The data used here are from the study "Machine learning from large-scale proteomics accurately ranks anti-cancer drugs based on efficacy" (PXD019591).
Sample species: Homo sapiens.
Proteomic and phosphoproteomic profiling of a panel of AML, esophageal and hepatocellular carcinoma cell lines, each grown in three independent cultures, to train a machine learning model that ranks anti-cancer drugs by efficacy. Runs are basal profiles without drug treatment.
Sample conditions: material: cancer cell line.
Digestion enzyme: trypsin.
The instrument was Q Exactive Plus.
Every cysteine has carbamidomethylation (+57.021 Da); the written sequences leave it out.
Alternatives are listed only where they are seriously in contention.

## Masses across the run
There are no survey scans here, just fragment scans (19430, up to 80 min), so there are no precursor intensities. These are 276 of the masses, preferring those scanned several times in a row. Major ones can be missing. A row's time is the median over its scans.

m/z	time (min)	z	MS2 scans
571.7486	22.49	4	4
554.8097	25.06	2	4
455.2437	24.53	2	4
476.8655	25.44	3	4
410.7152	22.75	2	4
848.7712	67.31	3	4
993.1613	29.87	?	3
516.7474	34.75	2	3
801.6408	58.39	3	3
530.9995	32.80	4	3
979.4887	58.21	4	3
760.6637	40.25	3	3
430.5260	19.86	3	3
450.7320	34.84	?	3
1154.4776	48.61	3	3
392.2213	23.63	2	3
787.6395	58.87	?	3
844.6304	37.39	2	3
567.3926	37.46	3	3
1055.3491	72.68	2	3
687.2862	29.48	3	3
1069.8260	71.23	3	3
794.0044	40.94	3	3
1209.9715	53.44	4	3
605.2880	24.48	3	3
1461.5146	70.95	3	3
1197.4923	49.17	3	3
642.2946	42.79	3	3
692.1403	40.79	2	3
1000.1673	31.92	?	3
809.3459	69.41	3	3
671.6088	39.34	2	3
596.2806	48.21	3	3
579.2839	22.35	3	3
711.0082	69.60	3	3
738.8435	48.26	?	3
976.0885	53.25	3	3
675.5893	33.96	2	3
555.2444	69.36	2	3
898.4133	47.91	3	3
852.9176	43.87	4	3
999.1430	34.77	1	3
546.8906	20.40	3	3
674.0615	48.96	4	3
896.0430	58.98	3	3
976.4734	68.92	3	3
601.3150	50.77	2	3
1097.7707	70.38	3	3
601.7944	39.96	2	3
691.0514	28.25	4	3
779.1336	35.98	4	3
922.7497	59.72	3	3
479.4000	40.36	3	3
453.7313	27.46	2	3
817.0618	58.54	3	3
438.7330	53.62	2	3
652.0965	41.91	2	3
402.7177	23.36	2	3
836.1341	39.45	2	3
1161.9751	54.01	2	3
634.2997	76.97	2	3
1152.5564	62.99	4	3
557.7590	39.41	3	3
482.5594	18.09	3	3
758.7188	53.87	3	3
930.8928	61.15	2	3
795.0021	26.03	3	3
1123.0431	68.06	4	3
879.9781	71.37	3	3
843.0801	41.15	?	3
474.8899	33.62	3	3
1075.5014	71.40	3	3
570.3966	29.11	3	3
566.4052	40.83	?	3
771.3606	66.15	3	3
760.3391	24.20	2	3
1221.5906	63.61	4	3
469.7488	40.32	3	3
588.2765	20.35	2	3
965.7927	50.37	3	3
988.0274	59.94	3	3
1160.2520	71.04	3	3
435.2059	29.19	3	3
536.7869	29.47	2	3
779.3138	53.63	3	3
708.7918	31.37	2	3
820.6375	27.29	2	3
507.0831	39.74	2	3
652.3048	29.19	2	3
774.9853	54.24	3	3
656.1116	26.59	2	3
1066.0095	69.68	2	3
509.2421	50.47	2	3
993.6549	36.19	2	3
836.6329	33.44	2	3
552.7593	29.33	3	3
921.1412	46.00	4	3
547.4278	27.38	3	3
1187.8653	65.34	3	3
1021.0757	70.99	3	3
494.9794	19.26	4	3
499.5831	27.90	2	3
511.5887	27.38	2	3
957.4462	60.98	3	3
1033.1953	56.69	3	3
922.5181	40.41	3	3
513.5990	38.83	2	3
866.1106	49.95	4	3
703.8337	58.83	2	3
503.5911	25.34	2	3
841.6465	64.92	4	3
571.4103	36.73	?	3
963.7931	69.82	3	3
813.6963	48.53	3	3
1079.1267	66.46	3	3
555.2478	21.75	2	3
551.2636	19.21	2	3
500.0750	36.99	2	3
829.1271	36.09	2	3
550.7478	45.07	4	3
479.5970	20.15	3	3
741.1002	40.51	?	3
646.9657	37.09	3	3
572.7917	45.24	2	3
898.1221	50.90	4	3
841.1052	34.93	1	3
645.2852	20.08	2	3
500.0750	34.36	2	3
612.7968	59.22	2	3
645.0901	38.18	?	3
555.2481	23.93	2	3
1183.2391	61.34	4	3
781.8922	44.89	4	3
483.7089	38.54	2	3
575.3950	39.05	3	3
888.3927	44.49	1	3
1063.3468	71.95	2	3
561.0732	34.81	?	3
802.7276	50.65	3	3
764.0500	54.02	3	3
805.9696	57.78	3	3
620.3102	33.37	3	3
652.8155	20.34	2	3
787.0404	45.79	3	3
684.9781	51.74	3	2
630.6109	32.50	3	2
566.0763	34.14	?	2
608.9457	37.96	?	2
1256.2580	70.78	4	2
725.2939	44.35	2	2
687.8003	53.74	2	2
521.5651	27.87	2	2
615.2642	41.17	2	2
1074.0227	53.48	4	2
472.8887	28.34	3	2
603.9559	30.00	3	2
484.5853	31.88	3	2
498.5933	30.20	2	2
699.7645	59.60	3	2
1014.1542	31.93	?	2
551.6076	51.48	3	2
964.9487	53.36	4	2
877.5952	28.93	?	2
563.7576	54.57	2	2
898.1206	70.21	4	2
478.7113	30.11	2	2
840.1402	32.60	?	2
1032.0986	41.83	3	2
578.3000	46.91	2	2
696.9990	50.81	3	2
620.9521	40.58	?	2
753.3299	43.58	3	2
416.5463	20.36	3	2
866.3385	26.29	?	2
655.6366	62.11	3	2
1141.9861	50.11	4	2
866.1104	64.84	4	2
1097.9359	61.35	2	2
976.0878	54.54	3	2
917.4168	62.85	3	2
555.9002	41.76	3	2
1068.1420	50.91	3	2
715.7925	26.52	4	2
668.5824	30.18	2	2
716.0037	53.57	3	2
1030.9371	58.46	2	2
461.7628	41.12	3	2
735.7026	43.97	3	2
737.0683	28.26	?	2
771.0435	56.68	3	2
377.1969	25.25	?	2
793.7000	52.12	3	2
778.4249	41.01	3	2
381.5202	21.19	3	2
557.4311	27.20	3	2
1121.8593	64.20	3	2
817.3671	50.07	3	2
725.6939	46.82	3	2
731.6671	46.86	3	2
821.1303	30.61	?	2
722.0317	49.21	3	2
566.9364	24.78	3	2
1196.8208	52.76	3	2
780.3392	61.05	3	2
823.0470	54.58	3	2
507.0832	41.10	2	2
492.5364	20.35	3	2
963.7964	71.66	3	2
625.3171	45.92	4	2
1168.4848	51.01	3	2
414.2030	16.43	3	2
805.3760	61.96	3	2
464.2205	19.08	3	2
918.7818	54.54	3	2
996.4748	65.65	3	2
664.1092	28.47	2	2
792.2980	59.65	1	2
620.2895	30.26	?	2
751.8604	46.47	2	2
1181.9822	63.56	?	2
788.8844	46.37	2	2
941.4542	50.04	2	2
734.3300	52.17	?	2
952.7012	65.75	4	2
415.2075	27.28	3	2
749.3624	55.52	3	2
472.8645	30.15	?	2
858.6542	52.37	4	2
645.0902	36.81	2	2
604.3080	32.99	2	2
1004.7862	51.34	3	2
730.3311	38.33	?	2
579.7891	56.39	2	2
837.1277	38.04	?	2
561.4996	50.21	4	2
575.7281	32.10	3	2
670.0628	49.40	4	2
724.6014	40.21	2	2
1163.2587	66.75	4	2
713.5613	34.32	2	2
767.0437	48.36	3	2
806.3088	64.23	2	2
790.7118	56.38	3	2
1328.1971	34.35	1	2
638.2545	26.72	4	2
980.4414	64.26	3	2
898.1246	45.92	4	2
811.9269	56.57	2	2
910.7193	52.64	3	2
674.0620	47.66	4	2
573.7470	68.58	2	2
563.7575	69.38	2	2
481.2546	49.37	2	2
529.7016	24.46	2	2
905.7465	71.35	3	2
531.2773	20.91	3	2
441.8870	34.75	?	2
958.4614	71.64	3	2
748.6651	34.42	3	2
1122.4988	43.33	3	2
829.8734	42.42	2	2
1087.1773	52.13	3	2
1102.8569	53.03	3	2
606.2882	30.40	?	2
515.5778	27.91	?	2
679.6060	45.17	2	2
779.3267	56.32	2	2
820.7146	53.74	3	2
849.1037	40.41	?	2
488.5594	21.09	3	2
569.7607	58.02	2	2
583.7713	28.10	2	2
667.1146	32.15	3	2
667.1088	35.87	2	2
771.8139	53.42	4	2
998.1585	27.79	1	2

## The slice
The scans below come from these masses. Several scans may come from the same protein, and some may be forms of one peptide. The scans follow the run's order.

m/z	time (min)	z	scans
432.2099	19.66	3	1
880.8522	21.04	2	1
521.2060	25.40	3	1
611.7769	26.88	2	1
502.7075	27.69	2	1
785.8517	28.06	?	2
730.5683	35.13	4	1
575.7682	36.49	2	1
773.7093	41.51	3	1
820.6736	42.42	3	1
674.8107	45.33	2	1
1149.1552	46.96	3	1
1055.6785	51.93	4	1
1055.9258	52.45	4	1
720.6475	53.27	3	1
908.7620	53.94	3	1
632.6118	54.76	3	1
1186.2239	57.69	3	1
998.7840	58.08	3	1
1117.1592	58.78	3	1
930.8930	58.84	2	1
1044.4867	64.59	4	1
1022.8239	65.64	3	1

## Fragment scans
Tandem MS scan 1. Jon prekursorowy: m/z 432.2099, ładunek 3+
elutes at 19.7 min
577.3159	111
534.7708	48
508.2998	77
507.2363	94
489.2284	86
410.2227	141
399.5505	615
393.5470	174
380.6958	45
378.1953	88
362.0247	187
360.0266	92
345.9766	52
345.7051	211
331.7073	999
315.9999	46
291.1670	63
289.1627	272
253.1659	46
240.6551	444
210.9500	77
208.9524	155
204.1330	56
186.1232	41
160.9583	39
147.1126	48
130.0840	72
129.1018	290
Peak annotations: 399.5505 = p-H3PO4+++; 129.1018 = y1-H2O+; 289.1627 = b5-H3PO4++; 345.7051 = b6-H3PO4++; 410.2227 = b7-H3PO4++; 577.3159 = b5-H3PO4+; 507.2363 = y5+; 378.1953 = y4+; 489.2284 = y5-H2O+; 508.2998 = b4+; 130.0840 = y1-NH3+; 291.1670 = y3+; 204.1330 = y2+; 147.1126 = y1+; 253.1659 = b2-NH3+; 186.1232 = b3++
Candidate: LRTHS(ph)IESSGK
Posterior probability: 0.85
Other possibilities: LRT(ph)HSIESSGK (0.15)
From: Dual specificity mitogen-activated protein kinase kinase 4 (MAP2K4, P45985)

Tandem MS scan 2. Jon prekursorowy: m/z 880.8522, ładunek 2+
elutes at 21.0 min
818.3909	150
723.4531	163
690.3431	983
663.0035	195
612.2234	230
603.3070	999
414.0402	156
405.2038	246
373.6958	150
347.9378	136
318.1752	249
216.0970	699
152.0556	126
Peak annotations: 603.3070 = y7+; 690.3431 = y8+; 216.0970 = b2+; 318.1752 = y4+; 405.2038 = y5+; 818.3909 = y9+
Candidate: SQSS(ph)DTEQQSPTSGGGK
Posterior probability: 0.35
Other possibilities: SQS(ph)SDTEQQSPTSGGGK (0.30); SQSSDT(ph)EQQSPTSGGGK (0.25); other (0.10)
From: Eukaryotic translation initiation factor 4B (EIF4B, P23588)

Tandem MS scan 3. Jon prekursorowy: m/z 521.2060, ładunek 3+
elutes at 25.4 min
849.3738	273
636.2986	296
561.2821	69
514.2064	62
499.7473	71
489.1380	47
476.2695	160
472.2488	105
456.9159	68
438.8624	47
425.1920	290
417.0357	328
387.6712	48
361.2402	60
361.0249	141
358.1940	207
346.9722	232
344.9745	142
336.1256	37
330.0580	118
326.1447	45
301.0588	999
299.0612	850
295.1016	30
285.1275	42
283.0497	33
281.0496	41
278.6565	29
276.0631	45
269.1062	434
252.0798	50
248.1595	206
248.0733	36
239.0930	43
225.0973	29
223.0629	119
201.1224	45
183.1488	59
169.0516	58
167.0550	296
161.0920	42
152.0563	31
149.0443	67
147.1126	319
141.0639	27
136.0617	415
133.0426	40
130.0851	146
Peak annotations: 269.1062 = b2+; 147.1126 = y1+; 636.2986 = y5+; 425.1920 = y8-H3PO4++; 849.3738 = y8-H3PO4+; 248.1595 = y2+; 476.2695 = y4+; 130.0851 = y1-NH3+; 514.2064 = b5+; 361.2402 = y3+; 326.1447 = internal-HST; 133.0426 = immonium C(cam)
Candidate: MHSTGTGS(ph)SCDLTK
Posterior probability: 0.85
Other possibilities: MHSTGTGSS(ph)CDLTK (0.15)
From: Rho GTPase-activating protein 31 (ARHGAP31, Q2M1Z3)

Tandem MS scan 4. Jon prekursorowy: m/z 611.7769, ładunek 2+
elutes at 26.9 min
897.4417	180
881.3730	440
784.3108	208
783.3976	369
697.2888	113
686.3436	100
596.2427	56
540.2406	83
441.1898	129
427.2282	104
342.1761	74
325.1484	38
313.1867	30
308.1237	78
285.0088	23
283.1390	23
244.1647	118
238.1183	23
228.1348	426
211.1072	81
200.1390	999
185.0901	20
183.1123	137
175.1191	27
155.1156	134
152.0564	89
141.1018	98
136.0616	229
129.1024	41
Peak annotations: 200.1390 = a2+; 881.3730 = y8+; 228.1348 = b2+; 783.3976 = y8-H3PO4+; 897.4417 = y9-H3PO4+; 441.1898 = y8++; 244.1647 = y2+; 697.2888 = y6+; 427.2282 = y4-H3PO4+; 686.3436 = y7-H3PO4+; 211.1072 = b2-NH3+; 342.1761 = b3+; 596.2427 = y5+; 129.1024 = y1-H2O+; 325.1484 = b3-NH3+; 313.1867 = y3-H3PO4+; 185.0901 = internal-PS
Candidate: NINPSTANS(ph)PK
Posterior probability: 0.99
From: Transcriptional coactivator YAP1 (YAP1, P46937)

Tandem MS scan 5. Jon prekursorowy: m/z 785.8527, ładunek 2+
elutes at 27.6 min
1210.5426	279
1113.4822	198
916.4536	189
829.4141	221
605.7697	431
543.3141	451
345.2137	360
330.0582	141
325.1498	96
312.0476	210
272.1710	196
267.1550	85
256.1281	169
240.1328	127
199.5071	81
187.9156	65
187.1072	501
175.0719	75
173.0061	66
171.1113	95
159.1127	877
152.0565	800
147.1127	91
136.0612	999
Peak annotations: 159.1127 = a2+; 187.1072 = b2+; 543.3141 = y5+; 605.7697 = y11++; 345.2137 = y3+; 1210.5426 = y11+; 1113.4822 = y10+; 256.1281 = b3-H2O+; 147.1127 = y1+; 175.0719 = internal-SS
Candidate: SVSSPTSSNT(ph)PTPTK
Posterior probability: 0.30
Other possibilities: SVSSPTSS(ph)NTPTPTK (0.25); SVSSPTS(ph)SNTPTPTK (0.20); SVSSPT(ph)SSNTPTPTK (0.10)
From: Cytospin-B (SPECC1, Q5M775)

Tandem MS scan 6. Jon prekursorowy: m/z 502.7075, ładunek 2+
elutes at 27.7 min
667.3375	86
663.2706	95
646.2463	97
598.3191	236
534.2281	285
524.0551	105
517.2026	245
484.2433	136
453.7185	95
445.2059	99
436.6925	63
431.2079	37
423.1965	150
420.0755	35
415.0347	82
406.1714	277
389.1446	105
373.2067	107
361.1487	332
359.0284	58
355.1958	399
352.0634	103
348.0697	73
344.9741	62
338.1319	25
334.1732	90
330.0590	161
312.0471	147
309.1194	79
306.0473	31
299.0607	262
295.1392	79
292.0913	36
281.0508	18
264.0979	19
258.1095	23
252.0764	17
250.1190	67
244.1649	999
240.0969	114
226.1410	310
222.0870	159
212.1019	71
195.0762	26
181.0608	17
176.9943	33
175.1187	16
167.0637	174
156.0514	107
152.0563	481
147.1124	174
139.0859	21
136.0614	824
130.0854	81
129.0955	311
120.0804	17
Peak annotations: 244.1649 = y2+; 355.1958 = y3-H2O+; 534.2281 = b5-H3PO4+; 406.1714 = b4-H3PO4+; 598.3191 = y5+; 147.1124 = y1+; 222.0870 = b2-H2O+; 484.2433 = y4-NH3+; 240.0969 = b2+; 373.2067 = y3+; 663.2706 = b6-H3PO4+; 453.7185 = p-H3PO4++; 334.1732 = y6-H3PO4++; 667.3375 = y6-H3PO4+; 130.0854 = y1-NH3+; 309.1194 = b3-H3PO4+; 212.1019 = a2+; 258.1095 = internal-QE
Candidate: (pyro)-QQS(ph)PQEPK
Posterior probability: 0.99
From: LIM domain and actin-binding protein 1 (LIMA1, Q9UHB6)

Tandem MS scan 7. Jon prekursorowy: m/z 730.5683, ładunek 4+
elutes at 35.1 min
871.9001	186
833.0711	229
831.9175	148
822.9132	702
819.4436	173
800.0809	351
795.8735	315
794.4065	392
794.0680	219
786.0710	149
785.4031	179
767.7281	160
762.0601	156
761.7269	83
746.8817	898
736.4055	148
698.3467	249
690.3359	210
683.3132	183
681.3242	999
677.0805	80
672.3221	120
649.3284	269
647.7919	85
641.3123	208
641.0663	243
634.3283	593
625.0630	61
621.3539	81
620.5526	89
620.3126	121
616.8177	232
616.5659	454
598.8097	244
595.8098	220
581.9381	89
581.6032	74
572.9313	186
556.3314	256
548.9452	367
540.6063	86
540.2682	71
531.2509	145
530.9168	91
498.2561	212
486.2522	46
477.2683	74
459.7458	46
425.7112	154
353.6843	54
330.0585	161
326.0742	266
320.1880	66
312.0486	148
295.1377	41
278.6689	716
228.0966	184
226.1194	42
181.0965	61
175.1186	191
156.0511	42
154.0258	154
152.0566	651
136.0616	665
Peak annotations: 746.8817 = y13-H3PO4++; 278.6689 = y4++; 634.3283 = y11-H3PO4++; 795.8735 = y13++; 326.0742 = b3+; 556.3314 = y4+; 598.8097 = y10-H3PO4++; 175.1186 = y1+; 228.0966 = b3-H3PO4+; 683.3132 = y11++; 425.7112 = b9-H3PO4++; 531.2509 = y13+++ iso1; 530.9168 = y13+++; 647.7919 = y10++; 477.2683 = y8-H3PO4++; 320.1880 = y5-H3PO4++; 353.6843 = b7-H3PO4++
Candidate: SGT(ph)PPRQGSITS(ph)PQANEQSVT(ph)PQRR
Posterior probability: 0.45
Other possibilities: S(ph)GTPPRQGSITS(ph)PQANEQSVT(ph)PQRR (0.25); SGT(ph)PPRQGSITS(ph)PQANEQS(ph)VTPQRR (0.10); other (0.20)
From: Serine/arginine repetitive matrix protein 2 (SRRM2, Q9UQ35), if the peptide is right

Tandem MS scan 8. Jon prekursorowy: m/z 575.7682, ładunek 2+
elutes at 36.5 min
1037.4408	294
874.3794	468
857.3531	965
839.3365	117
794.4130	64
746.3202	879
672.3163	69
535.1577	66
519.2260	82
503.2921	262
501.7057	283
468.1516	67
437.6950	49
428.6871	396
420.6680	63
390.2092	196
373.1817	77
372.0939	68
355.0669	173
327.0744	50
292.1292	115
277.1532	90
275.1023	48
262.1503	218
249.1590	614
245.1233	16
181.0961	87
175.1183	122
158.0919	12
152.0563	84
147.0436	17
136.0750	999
Peak annotations: 136.0750 = immonium Y; 857.3531 = y6-NH3+; 746.3202 = y5+; 249.1590 = a2+; 874.3794 = y6+; 428.6871 = y6-H2O++; 1037.4408 = y7+; 503.2921 = y4+; 262.1503 = y2+; 390.2092 = y3+; 175.1183 = y1+; 292.1292 = internal-YQ; 277.1532 = b2+; 519.2260 = y7++; 373.1817 = y3-NH3+; 372.0939 = internal-QY(ph); 535.1577 = internal-YQY(ph); 437.6950 = y6++; 245.1233 = y2-NH3+; 158.0919 = y1-NH3+
Candidate: IYQY(ph)IQSR
Posterior probability: 0.99
From: Dual specificity tyrosine-phosphorylation-regulated kinase 1A (DYRK1A, Q13627) (or a close relative)

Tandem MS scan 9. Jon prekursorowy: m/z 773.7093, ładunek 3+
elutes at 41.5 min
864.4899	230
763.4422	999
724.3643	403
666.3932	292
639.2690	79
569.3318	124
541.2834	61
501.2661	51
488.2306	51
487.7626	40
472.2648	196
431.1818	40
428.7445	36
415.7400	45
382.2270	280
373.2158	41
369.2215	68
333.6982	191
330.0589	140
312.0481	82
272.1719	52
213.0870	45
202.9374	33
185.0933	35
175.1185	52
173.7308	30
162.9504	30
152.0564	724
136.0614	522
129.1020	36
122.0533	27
Peak annotations: 763.4422 = y7+; 666.3932 = y6+; 382.2270 = y7++; 864.4899 = y8+; 472.2648 = b4-H3PO4+; 333.6982 = y6++; 569.3318 = y5+; 639.2690 = b5-H2O+; 175.1185 = y1+; 272.1719 = y2+; 373.2158 = y3+; 185.0933 = internal-SP
Candidate: RFS(ph)VSPSSPSSQQTPPPVTPR
Posterior probability: 0.50
Other possibilities: RFSVSPSS(ph)PSSQQTPPPVTPR (0.15); RFSVS(ph)PSSPSSQQTPPPVTPR (0.15); other (0.20)
From: Dedicator of cytokinesis protein 1 (DOCK1, Q14185), if the peptide is right

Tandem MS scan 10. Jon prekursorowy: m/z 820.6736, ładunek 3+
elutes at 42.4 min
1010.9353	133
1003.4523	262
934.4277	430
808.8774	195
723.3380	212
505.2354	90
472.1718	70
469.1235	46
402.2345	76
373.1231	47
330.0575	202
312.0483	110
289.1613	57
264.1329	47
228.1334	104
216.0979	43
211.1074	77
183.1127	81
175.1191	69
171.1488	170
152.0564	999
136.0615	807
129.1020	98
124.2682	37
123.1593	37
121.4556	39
Peak annotations: 934.4277 = y8+; 1003.4523 = y9-H3PO4+; 723.3380 = y6+; 808.8774 = y14-H3PO4++; 228.1334 = b2+; 505.2354 = y4+; 211.1074 = b2-NH3+; 175.1191 = y1+; 289.1613 = y2+
Candidate: LNNGGSDSPCDLKS(ph)PNAFSENR at M+1
Posterior probability: 0.75
Other possibilities: LNN(deam)GGS(ph)DSPCDLKSPNAFSENR (0.15); other (0.10)
From: Rab11 family-interacting protein 2 (RAB11FIP2, Q7L804)

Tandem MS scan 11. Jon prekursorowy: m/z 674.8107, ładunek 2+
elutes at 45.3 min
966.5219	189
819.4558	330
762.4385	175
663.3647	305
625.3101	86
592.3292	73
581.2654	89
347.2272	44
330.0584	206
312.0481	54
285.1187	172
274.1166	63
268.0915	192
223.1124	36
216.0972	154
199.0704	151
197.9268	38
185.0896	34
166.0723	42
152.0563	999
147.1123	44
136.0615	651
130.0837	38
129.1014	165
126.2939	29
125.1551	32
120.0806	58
Peak annotations: 819.4558 = y9+; 663.3647 = y7+; 966.5219 = y10+; 762.4385 = y8+; 285.1187 = b3-H3PO4+; 129.1014 = y1-H2O+; 216.0972 = b2+; 199.0704 = b2-NH3+; 592.3292 = y6+; 120.0806 = immonium F; 347.2272 = y3+; 147.1123 = y1+; 130.0837 = y1-NH3+
Candidate: SQS(ph)FGVASASSIK
Posterior probability: 0.99
From: Smoothelin-like protein 2 (SMTNL2, Q2TAL5)

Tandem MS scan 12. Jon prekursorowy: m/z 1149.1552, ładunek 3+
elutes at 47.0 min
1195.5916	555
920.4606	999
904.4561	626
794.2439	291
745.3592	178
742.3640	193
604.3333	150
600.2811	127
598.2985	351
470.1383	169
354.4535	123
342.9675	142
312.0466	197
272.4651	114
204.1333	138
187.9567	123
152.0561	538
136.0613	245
Peak annotations: 920.4606 = y20-H3PO4++; 904.4561 = y9+; 1195.5916 = y12+; 598.2985 = y12++; 745.3592 = y16-H3PO4++; 204.1333 = y2+
Candidate: (ac)-AAPS(ph)PSGGGGSGGGSGSGTPGPVGS(ph)PAPGHPAVSSMQGK
Posterior probability: 0.25
Other possibilities: (ac)-AAPSPSGGGGSGGGSGSGT(ph)PGPVGS(ph)PAPGHPAVSSMQGK (0.05); (ac)-AAPSPS(ph)GGGGSGGGSGSGTPGPVGS(ph)PAPGHPAVSSMQGK (0.05); (ac)-AAPSPSGGGGS(ph)GGGSGSGTPGPVGS(ph)PAPGHPAVSSMQGK (0.05); other (0.60)
From: Dual specificity mitogen-activated protein kinase kinase 4 (MAP2K4, P45985), if the peptide is right

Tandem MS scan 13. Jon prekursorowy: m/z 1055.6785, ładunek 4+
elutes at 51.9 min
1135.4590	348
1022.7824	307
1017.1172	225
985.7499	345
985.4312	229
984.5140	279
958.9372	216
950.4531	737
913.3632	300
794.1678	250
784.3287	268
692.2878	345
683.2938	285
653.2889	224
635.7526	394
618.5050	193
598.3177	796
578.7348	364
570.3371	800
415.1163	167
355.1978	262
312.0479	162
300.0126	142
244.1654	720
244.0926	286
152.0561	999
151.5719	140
Peak annotations: 598.3177 = y5+; 244.1654 = y2+; 635.7526 = b11++; 578.7348 = b10++; 913.3632 = b8+; 244.0926 = internal-EN; 683.2938 = b12-H2O++; 784.3287 = b7+; 355.1978 = y3-H2O+; 985.4312 = y16++; 653.2889 = b6+
Candidate: EGHSLEMENENLVENGADS(ph)DEDDNSFLKQQS(ph)PQEPK
Posterior probability: 0.60
Other possibilities: EGHSLEMENENLVENGADSDEDDNS(ph)FLKQQS(ph)PQEPK (0.25); EGHSLEMENENLVENGADS(ph)DEDDNS(ph)FLKQQSPQEPK (0.05)
From: LIM domain and actin-binding protein 1 (LIMA1, Q9UHB6)

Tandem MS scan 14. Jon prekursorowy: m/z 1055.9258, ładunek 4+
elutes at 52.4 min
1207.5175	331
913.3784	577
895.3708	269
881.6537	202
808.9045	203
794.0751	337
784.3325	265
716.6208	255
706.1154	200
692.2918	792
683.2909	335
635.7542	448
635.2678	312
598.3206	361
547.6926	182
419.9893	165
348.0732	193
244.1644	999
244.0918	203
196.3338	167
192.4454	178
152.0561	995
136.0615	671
Peak annotations: 244.1644 = y2+; 692.2918 = b12++; 913.3784 = b8+; 635.7542 = b11++; 598.3206 = y5+; 683.2909 = b12-H2O++; 635.2678 = b6-H2O+; 895.3708 = b8-H2O+; 784.3325 = b7+; 244.0918 = internal-EN
Candidate: EGHSLEMENENLVEN(deam)GADS(ph)DEDDNS(ph)FLKQQSPQEPK
Posterior probability: 0.20
Other possibilities: EGHSLEMENENLVENGADS(ph)DEDDNSFLKQQS(ph)PQEPK at M+1 (0.15); EGHSLEMENENLVENGADSDEDDNS(ph)FLKQQS(ph)PQEPK at M+1 (0.15); other (0.50)
From: LIM domain and actin-binding protein 1 (LIMA1, Q9UHB6), if the peptide is right

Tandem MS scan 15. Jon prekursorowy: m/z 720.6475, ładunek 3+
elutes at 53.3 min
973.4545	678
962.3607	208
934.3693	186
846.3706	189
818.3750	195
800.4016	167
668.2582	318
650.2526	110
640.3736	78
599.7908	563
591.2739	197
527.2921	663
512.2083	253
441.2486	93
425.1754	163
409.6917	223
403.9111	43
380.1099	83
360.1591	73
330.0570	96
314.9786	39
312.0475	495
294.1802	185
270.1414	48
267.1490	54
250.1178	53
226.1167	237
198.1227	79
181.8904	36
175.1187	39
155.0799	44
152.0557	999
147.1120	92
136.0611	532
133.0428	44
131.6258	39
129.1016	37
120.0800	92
Peak annotations: 973.4545 = y9+; 599.7908 = y11++; 668.2582 = b7-H3PO4+; 512.2083 = b5+; 962.3607 = b9+; 591.2739 = y11-NH3++; 934.3693 = a9+; 294.1802 = y2+; 425.1754 = b4+; 441.2486 = y3+; 147.1120 = y1+; 120.0800 = immonium F; 129.1016 = y1-H2O+
Candidate: (ac)-ASSHSSS(ph)PVPQGSSSDVFFK
Posterior probability: 0.75
Other possibilities: (ac)-ASSHSS(ph)SPVPQGSSSDVFFK (0.15)
From: Vacuolar protein sorting-associated protein 54 (VPS54, Q9P1Q0)

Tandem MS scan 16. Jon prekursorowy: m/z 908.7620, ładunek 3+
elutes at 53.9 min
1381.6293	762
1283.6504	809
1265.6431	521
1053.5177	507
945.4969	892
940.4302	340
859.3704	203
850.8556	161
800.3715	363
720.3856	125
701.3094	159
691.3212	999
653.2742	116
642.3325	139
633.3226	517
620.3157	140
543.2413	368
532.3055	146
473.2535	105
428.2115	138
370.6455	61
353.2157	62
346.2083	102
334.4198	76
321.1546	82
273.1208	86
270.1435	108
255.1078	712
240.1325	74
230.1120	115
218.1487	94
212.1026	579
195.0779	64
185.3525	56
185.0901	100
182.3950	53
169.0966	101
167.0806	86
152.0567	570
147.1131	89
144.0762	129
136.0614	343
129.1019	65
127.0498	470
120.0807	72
Peak annotations: 1265.6431 = y10+; 633.3226 = y5+; 1053.5177 = y8+; 940.4302 = y7+; 167.0806 = b2-H3PO4+; 120.0807 = immonium F
Candidate: S(ph)PREYYVQQEVIVLFCETVER
Posterior probability: 0.85
Other possibilities: SPREYY(ph)VQQEVIVLFCETVER (0.05)
From: Lateral signaling target protein 2 homolog (ZFYVE28, Q9HCC9)

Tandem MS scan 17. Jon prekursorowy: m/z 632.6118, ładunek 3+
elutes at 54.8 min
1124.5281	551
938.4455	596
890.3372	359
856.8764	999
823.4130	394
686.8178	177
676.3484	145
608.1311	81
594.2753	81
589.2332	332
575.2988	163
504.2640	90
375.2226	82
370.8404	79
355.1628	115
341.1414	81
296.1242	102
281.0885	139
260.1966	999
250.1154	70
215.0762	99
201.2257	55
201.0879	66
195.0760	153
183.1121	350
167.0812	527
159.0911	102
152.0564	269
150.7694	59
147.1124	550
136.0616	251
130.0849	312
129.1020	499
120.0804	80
Peak annotations: 260.1966 = y2+; 938.4455 = y8+; 1124.5281 = y9+; 147.1124 = y1+; 129.1020 = y1-H2O+; 823.4130 = y7+; 183.1121 = b2-H3PO4+; 130.0849 = y1-NH3+; 686.8178 = y11-NH3++; 575.2988 = y5+; 676.3484 = y6+; 281.0885 = b2+; 355.1628 = internal-PEQ; 159.0911 = immonium W; 504.2640 = y4+; 375.2226 = y3+; 120.0804 = immonium F; 201.0879 = internal-AE
Candidate: IS(ph)PEQHWDFTAEDLK
Posterior probability: 0.99
From: Dual specificity mitogen-activated protein kinase kinase 4 (MAP2K4, P45985)

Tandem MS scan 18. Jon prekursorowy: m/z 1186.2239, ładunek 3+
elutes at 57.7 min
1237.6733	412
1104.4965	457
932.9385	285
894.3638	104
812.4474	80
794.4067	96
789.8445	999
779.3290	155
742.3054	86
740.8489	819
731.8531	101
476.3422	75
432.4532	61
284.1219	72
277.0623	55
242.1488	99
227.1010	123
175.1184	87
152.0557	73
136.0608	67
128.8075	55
Peak annotations: 789.8445 = y13++; 740.8489 = y13-H3PO4++; 1104.4965 = y9+; 1237.6733 = b11+; 932.9385 = y17-H3PO4++; 779.3290 = y6+; 227.1010 = internal-EP; 894.3638 = y7+; 242.1488 = b2+; 175.1184 = y1+; 812.4474 = b7+; 284.1219 = internal-PGE
Candidate: LQALKEEPQTVPEMPGETPPLS(ph)PIDMESQER
Posterior probability: 0.90
From: Transcription factor Jun (JUN, P05412)

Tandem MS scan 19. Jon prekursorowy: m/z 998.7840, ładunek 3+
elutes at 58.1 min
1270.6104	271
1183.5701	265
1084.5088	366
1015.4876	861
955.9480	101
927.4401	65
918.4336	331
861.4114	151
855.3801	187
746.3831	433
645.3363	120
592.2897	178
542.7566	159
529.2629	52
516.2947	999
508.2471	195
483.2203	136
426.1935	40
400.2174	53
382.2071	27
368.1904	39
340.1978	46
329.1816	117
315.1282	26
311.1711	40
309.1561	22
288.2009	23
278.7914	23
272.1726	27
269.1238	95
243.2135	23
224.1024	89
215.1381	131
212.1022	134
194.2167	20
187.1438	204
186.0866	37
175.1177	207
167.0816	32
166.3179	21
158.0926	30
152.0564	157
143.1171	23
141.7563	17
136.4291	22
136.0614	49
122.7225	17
Peak annotations: 516.2947 = y4+; 1015.4876 = y9+; 746.3831 = y6+; 1084.5088 = y10-H3PO4+; 918.4336 = y8+; 1270.6104 = y12-H3PO4+; 1183.5701 = y11-H3PO4+; 175.1177 = y1+; 187.1438 = a2+; 508.2471 = y9++; 855.3801 = b9-H2O+; 592.2897 = y11-H3PO4++; 542.7566 = y10-H3PO4++; 861.4114 = y7+; 483.2203 = internal-PNVDG; 212.1022 = internal-PN; 215.1381 = b2+; 645.3363 = y5+; 329.1816 = b3+; 955.9480 = y19-H3PO4++; 269.1238 = internal-GPN; 927.4401 = y18-H3PO4++; 400.2174 = b4+; 529.2629 = b5+; 311.1711 = b3-H2O+; 368.1904 = internal-GPNV; 186.0866 = internal-NA; 158.0926 = y1-NH3+; 382.2071 = b4-H2O+; 315.1282 = internal-NAE; 288.2009 = y2+
Candidate: TLNAEGTDALGPNVDGTSVS(ph)PGDTEPMIR
Posterior probability: 0.99
From: Cytospin-B (SPECC1, Q5M775)

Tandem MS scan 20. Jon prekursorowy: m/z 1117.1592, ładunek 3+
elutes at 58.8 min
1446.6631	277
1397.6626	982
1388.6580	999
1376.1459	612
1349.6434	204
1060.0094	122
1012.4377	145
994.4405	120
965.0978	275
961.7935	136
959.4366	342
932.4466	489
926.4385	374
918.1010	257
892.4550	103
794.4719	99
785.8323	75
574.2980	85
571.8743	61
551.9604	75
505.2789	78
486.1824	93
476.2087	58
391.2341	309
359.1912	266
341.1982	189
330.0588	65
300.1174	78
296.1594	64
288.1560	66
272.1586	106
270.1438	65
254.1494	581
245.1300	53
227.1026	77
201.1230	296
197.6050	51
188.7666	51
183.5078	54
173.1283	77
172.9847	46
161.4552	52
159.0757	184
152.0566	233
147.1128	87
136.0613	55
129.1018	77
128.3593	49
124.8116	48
Peak annotations: 254.1494 = b3-H2O+; 391.2341 = y3+; 359.1912 = b4+; 159.0757 = b2+; 272.1586 = b3+; 486.1824 = internal-PDASD; 147.1128 = y1+; 574.2980 = y5-H3PO4+; 300.1174 = internal-SPD; 505.2789 = y4+; 129.1018 = y1-H2O+; 288.1560 = internal-SLS; 270.1438 = internal-SLS-H2O
Candidate: ASLSPDASDFEHITAETPSRPLS(ph)STS(ph)NPFK
Posterior probability: 0.10
Other possibilities: ASLSPDASDFEHITAETPSRPLSS(ph)TS(ph)NPFK (0.05); ASLSPDASDFEHITAET(ph)PSRPLSSTS(ph)NPFK (0.05); ASLSPDASDFEHITAETPS(ph)RPLSSTS(ph)NPFK (0.05); other (0.75)
From: Cytospin-B (SPECC1, Q5M775), if the peptide is right

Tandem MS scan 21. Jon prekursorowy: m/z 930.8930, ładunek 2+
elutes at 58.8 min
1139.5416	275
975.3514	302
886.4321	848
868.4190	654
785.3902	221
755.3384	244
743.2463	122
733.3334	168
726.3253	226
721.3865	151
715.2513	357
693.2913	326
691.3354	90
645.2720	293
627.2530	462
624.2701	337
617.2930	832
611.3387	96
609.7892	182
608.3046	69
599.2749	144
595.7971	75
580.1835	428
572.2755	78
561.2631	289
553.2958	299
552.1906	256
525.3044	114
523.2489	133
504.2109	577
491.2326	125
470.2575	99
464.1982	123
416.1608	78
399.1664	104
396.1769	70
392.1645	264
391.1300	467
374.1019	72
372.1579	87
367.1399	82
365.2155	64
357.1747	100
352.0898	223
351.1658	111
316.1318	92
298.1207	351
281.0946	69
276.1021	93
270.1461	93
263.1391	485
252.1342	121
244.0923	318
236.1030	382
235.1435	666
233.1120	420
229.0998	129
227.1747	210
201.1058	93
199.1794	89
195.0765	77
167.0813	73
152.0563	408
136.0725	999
Peak annotations: 886.4321 = b8+; 617.2930 = b5+; 868.4190 = b8-H2O+; 504.2109 = internal-LDQM(ox); 391.1300 = internal-DQM(ox); 580.1835 = internal-PSS(ph)PM; 233.1120 = y2+; 624.2701 = y5+; 693.2913 = y6-H3PO4+; 975.3514 = y8+; 553.2958 = b5-CH4SO+; 1139.5416 = b11-H3PO4+; 392.1645 = internal-PMY; 352.0898 = internal-PSS(ph); 785.3902 = b7+; 227.1747 = b2+; 721.3865 = b7-CH4SO+; 599.2749 = b5-H2O+; 491.2326 = internal-PMYV; 743.2463 = internal-PSS(ph)PMY; 252.1342 = internal-PAT-H2O; 357.1747 = internal-LDQ; 470.2575 = b4+; 270.1461 = internal-PAT; 316.1318 = internal-M(ox)PA; 199.1794 = a2+; 396.1769 = y3+
Candidate: ILDQM(ox)PATPSS(ph)PMYVD
Posterior probability: 0.85
Other possibilities: ILDQM(ox)PATPS(ph)SPMYVD (0.10)
From: Dual specificity mitogen-activated protein kinase kinase 4 (MAP2K4, P45985)

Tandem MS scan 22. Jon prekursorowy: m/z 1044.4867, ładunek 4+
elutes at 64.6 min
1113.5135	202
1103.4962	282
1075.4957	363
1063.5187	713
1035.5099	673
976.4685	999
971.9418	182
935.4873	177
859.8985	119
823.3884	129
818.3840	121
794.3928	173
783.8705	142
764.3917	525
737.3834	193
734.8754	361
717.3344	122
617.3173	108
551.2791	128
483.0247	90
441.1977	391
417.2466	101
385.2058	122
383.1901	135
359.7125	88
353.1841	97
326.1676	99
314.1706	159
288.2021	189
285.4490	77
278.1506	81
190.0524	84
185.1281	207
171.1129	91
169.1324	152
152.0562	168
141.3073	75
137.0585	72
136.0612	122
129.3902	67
Peak annotations: 976.4685 = y8+; 764.3917 = y6+; 441.1977 = internal-PVED; 1075.4957 = y19-H3PO4++; 734.8754 = y13-H3PO4++; 185.1281 = b2+; 737.3834 = b8+; 288.2021 = y2+; 935.4873 = b10+; 314.1706 = b3+; 783.8705 = y13++; 383.1901 = internal-PTPS; 551.2791 = b6-H2O+; 385.2058 = b4+; 818.3840 = y14-H3PO4++; 617.3173 = y5+; 417.2466 = y3+; 326.1676 = internal-PVE; 353.1841 = internal-APSP; 171.1129 = internal-LG
Candidate: LAEAPSPAPTPSPTPVEDLGPQTSTS(ph)PGRLS(ph)PDFAEELR
Posterior probability: 0.50
Other possibilities: LAEAPSPAPTPSPT(ph)PVEDLGPQTSTSPGRLS(ph)PDFAEELR (0.20); LAEAPSPAPTPS(ph)PTPVEDLGPQTSTSPGRLS(ph)PDFAEELR (0.10); other (0.20)
From: a variant or close relative of Protein scribble homolog (SCRIB, Q14160), if the peptide is right

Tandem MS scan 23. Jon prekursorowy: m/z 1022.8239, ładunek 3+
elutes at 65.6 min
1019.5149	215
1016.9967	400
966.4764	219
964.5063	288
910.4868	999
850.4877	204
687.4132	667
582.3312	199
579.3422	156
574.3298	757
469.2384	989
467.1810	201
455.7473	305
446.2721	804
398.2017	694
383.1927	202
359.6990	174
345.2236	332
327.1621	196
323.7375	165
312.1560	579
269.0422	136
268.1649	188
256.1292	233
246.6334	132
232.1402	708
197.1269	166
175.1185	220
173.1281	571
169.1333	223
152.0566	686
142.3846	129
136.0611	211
Peak annotations: 446.2721 = y4+; 574.3298 = y5+; 232.1402 = y2+; 687.4132 = y6+; 312.1560 = b3-NH3+; 173.1281 = a2+; 345.2236 = y3+; 169.1333 = internal-PV-CO; 175.1185 = y1+; 383.1927 = internal-PDGL; 268.1649 = internal-PVA; 197.1269 = internal-PV
Candidate: TVQPVAMGPDGLPVDASSVS(ph)NNYIQTLGR
Posterior probability: 0.40
Other possibilities: TVQPVAMGPDGLPVDASS(ph)VSNNYIQTLGR (0.20); TVQPVAMGPDGLPVDAS(ph)SVSNNYIQTLGR (0.15); T(ph)VQPVAMGPDGLPVDASSVSNNYIQTLGR (0.10)
From: Catenin delta-1 (CTNND1, O60716)

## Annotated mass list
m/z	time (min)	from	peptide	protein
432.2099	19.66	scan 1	LRTHS(ph)IESSGK (site uncertain)	MAP2K4
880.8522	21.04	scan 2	SQSS(ph)DTEQQSPTSGGGK (site uncertain)	EIF4B
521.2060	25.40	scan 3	MHSTGTGS(ph)SCDLTK (site uncertain)	ARHGAP31
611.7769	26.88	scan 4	NINPSTANS(ph)PK	YAP1
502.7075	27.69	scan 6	(pyro)-QQS(ph)PQEPK	LIMA1
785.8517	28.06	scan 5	SVSSPTSSNT(ph)PTPTK (site uncertain)	SPECC1
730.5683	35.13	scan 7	SGT(ph)PPRQGSITS(ph)PQANEQSVT(ph)PQRR (only a guess)	SRRM2, if the peptide is right
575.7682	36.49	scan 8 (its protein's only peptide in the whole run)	IYQY(ph)IQSR	DYRK1A (or a close relative) (rests on one peptide)
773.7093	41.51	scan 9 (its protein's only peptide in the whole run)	RFS(ph)VSPSSPSSQQTPPPVTPR (uncertain)	DOCK1, if the peptide is right (rests on one peptide)
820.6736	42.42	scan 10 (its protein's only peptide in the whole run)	LNNGGSDSPCDLKS(ph)PNAFSENR at M+1 (modification uncertain)	RAB11FIP2 (rests on one peptide)
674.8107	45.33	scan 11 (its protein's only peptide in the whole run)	SQS(ph)FGVASASSIK	SMTNL2 (rests on one peptide)
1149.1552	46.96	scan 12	(ac)-AAPS(ph)PSGGGGSGGGSGSGTPGPVGS(ph)PAPGHPAVSSMQGK (only a guess)	MAP2K4, if the peptide is right
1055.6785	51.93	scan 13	EGHSLEMENENLVENGADS(ph)DEDDNSFLKQQS(ph)PQEPK (site uncertain)	LIMA1
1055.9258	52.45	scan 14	EGHSLEMENENLVEN(deam)GADS(ph)DEDDNS(ph)FLKQQSPQEPK (only a guess)	LIMA1, if the peptide is right
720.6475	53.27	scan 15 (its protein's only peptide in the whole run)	(ac)-ASSHSSS(ph)PVPQGSSSDVFFK (site uncertain)	VPS54 (rests on one peptide)
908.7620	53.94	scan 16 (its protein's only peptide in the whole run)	S(ph)PREYYVQQEVIVLFCETVER (site uncertain)	ZFYVE28 (rests on one peptide)
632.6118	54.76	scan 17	IS(ph)PEQHWDFTAEDLK	MAP2K4
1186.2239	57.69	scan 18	LQALKEEPQTVPEMPGETPPLS(ph)PIDMESQER	JUN
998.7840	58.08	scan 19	TLNAEGTDALGPNVDGTSVS(ph)PGDTEPMIR	SPECC1
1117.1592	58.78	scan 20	ASLSPDASDFEHITAETPSRPLS(ph)STS(ph)NPFK (only a guess)	SPECC1, if the peptide is right
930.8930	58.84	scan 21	ILDQM(ox)PATPSS(ph)PMYVD (site uncertain)	MAP2K4
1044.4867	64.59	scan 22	LAEAPSPAPTPSPTPVEDLGPQTSTS(ph)PGRLS(ph)PDFAEELR (uncertain)	a variant or close relative of SCRIB, if the peptide is right
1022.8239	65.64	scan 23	TVQPVAMGPDGLPVDASSVS(ph)NNYIQTLGR (site uncertain)	CTNND1

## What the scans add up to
- Scans 1, 17 and 21: 3 peptides of Dual specificity mitogen-activated protein kinase kinase 4 (MAP2K4, P45985). These scans cover residues 76-86, 89-103 and 384-399 of its 399 residues. Scan 12 may belong here too.
- Scans 5 and 19: 2 peptides of Cytospin-B (SPECC1, Q5M775). These scans cover residues 131-145 and 199-227 of its 1068 residues. Scan 20 may belong here too.
- Scans 6 and 13: 2 peptides of LIM domain and actin-binding protein 1 (LIMA1, Q9UHB6). These scans cover residues 668-703 of its 759 residues. Scan 14 may belong here too.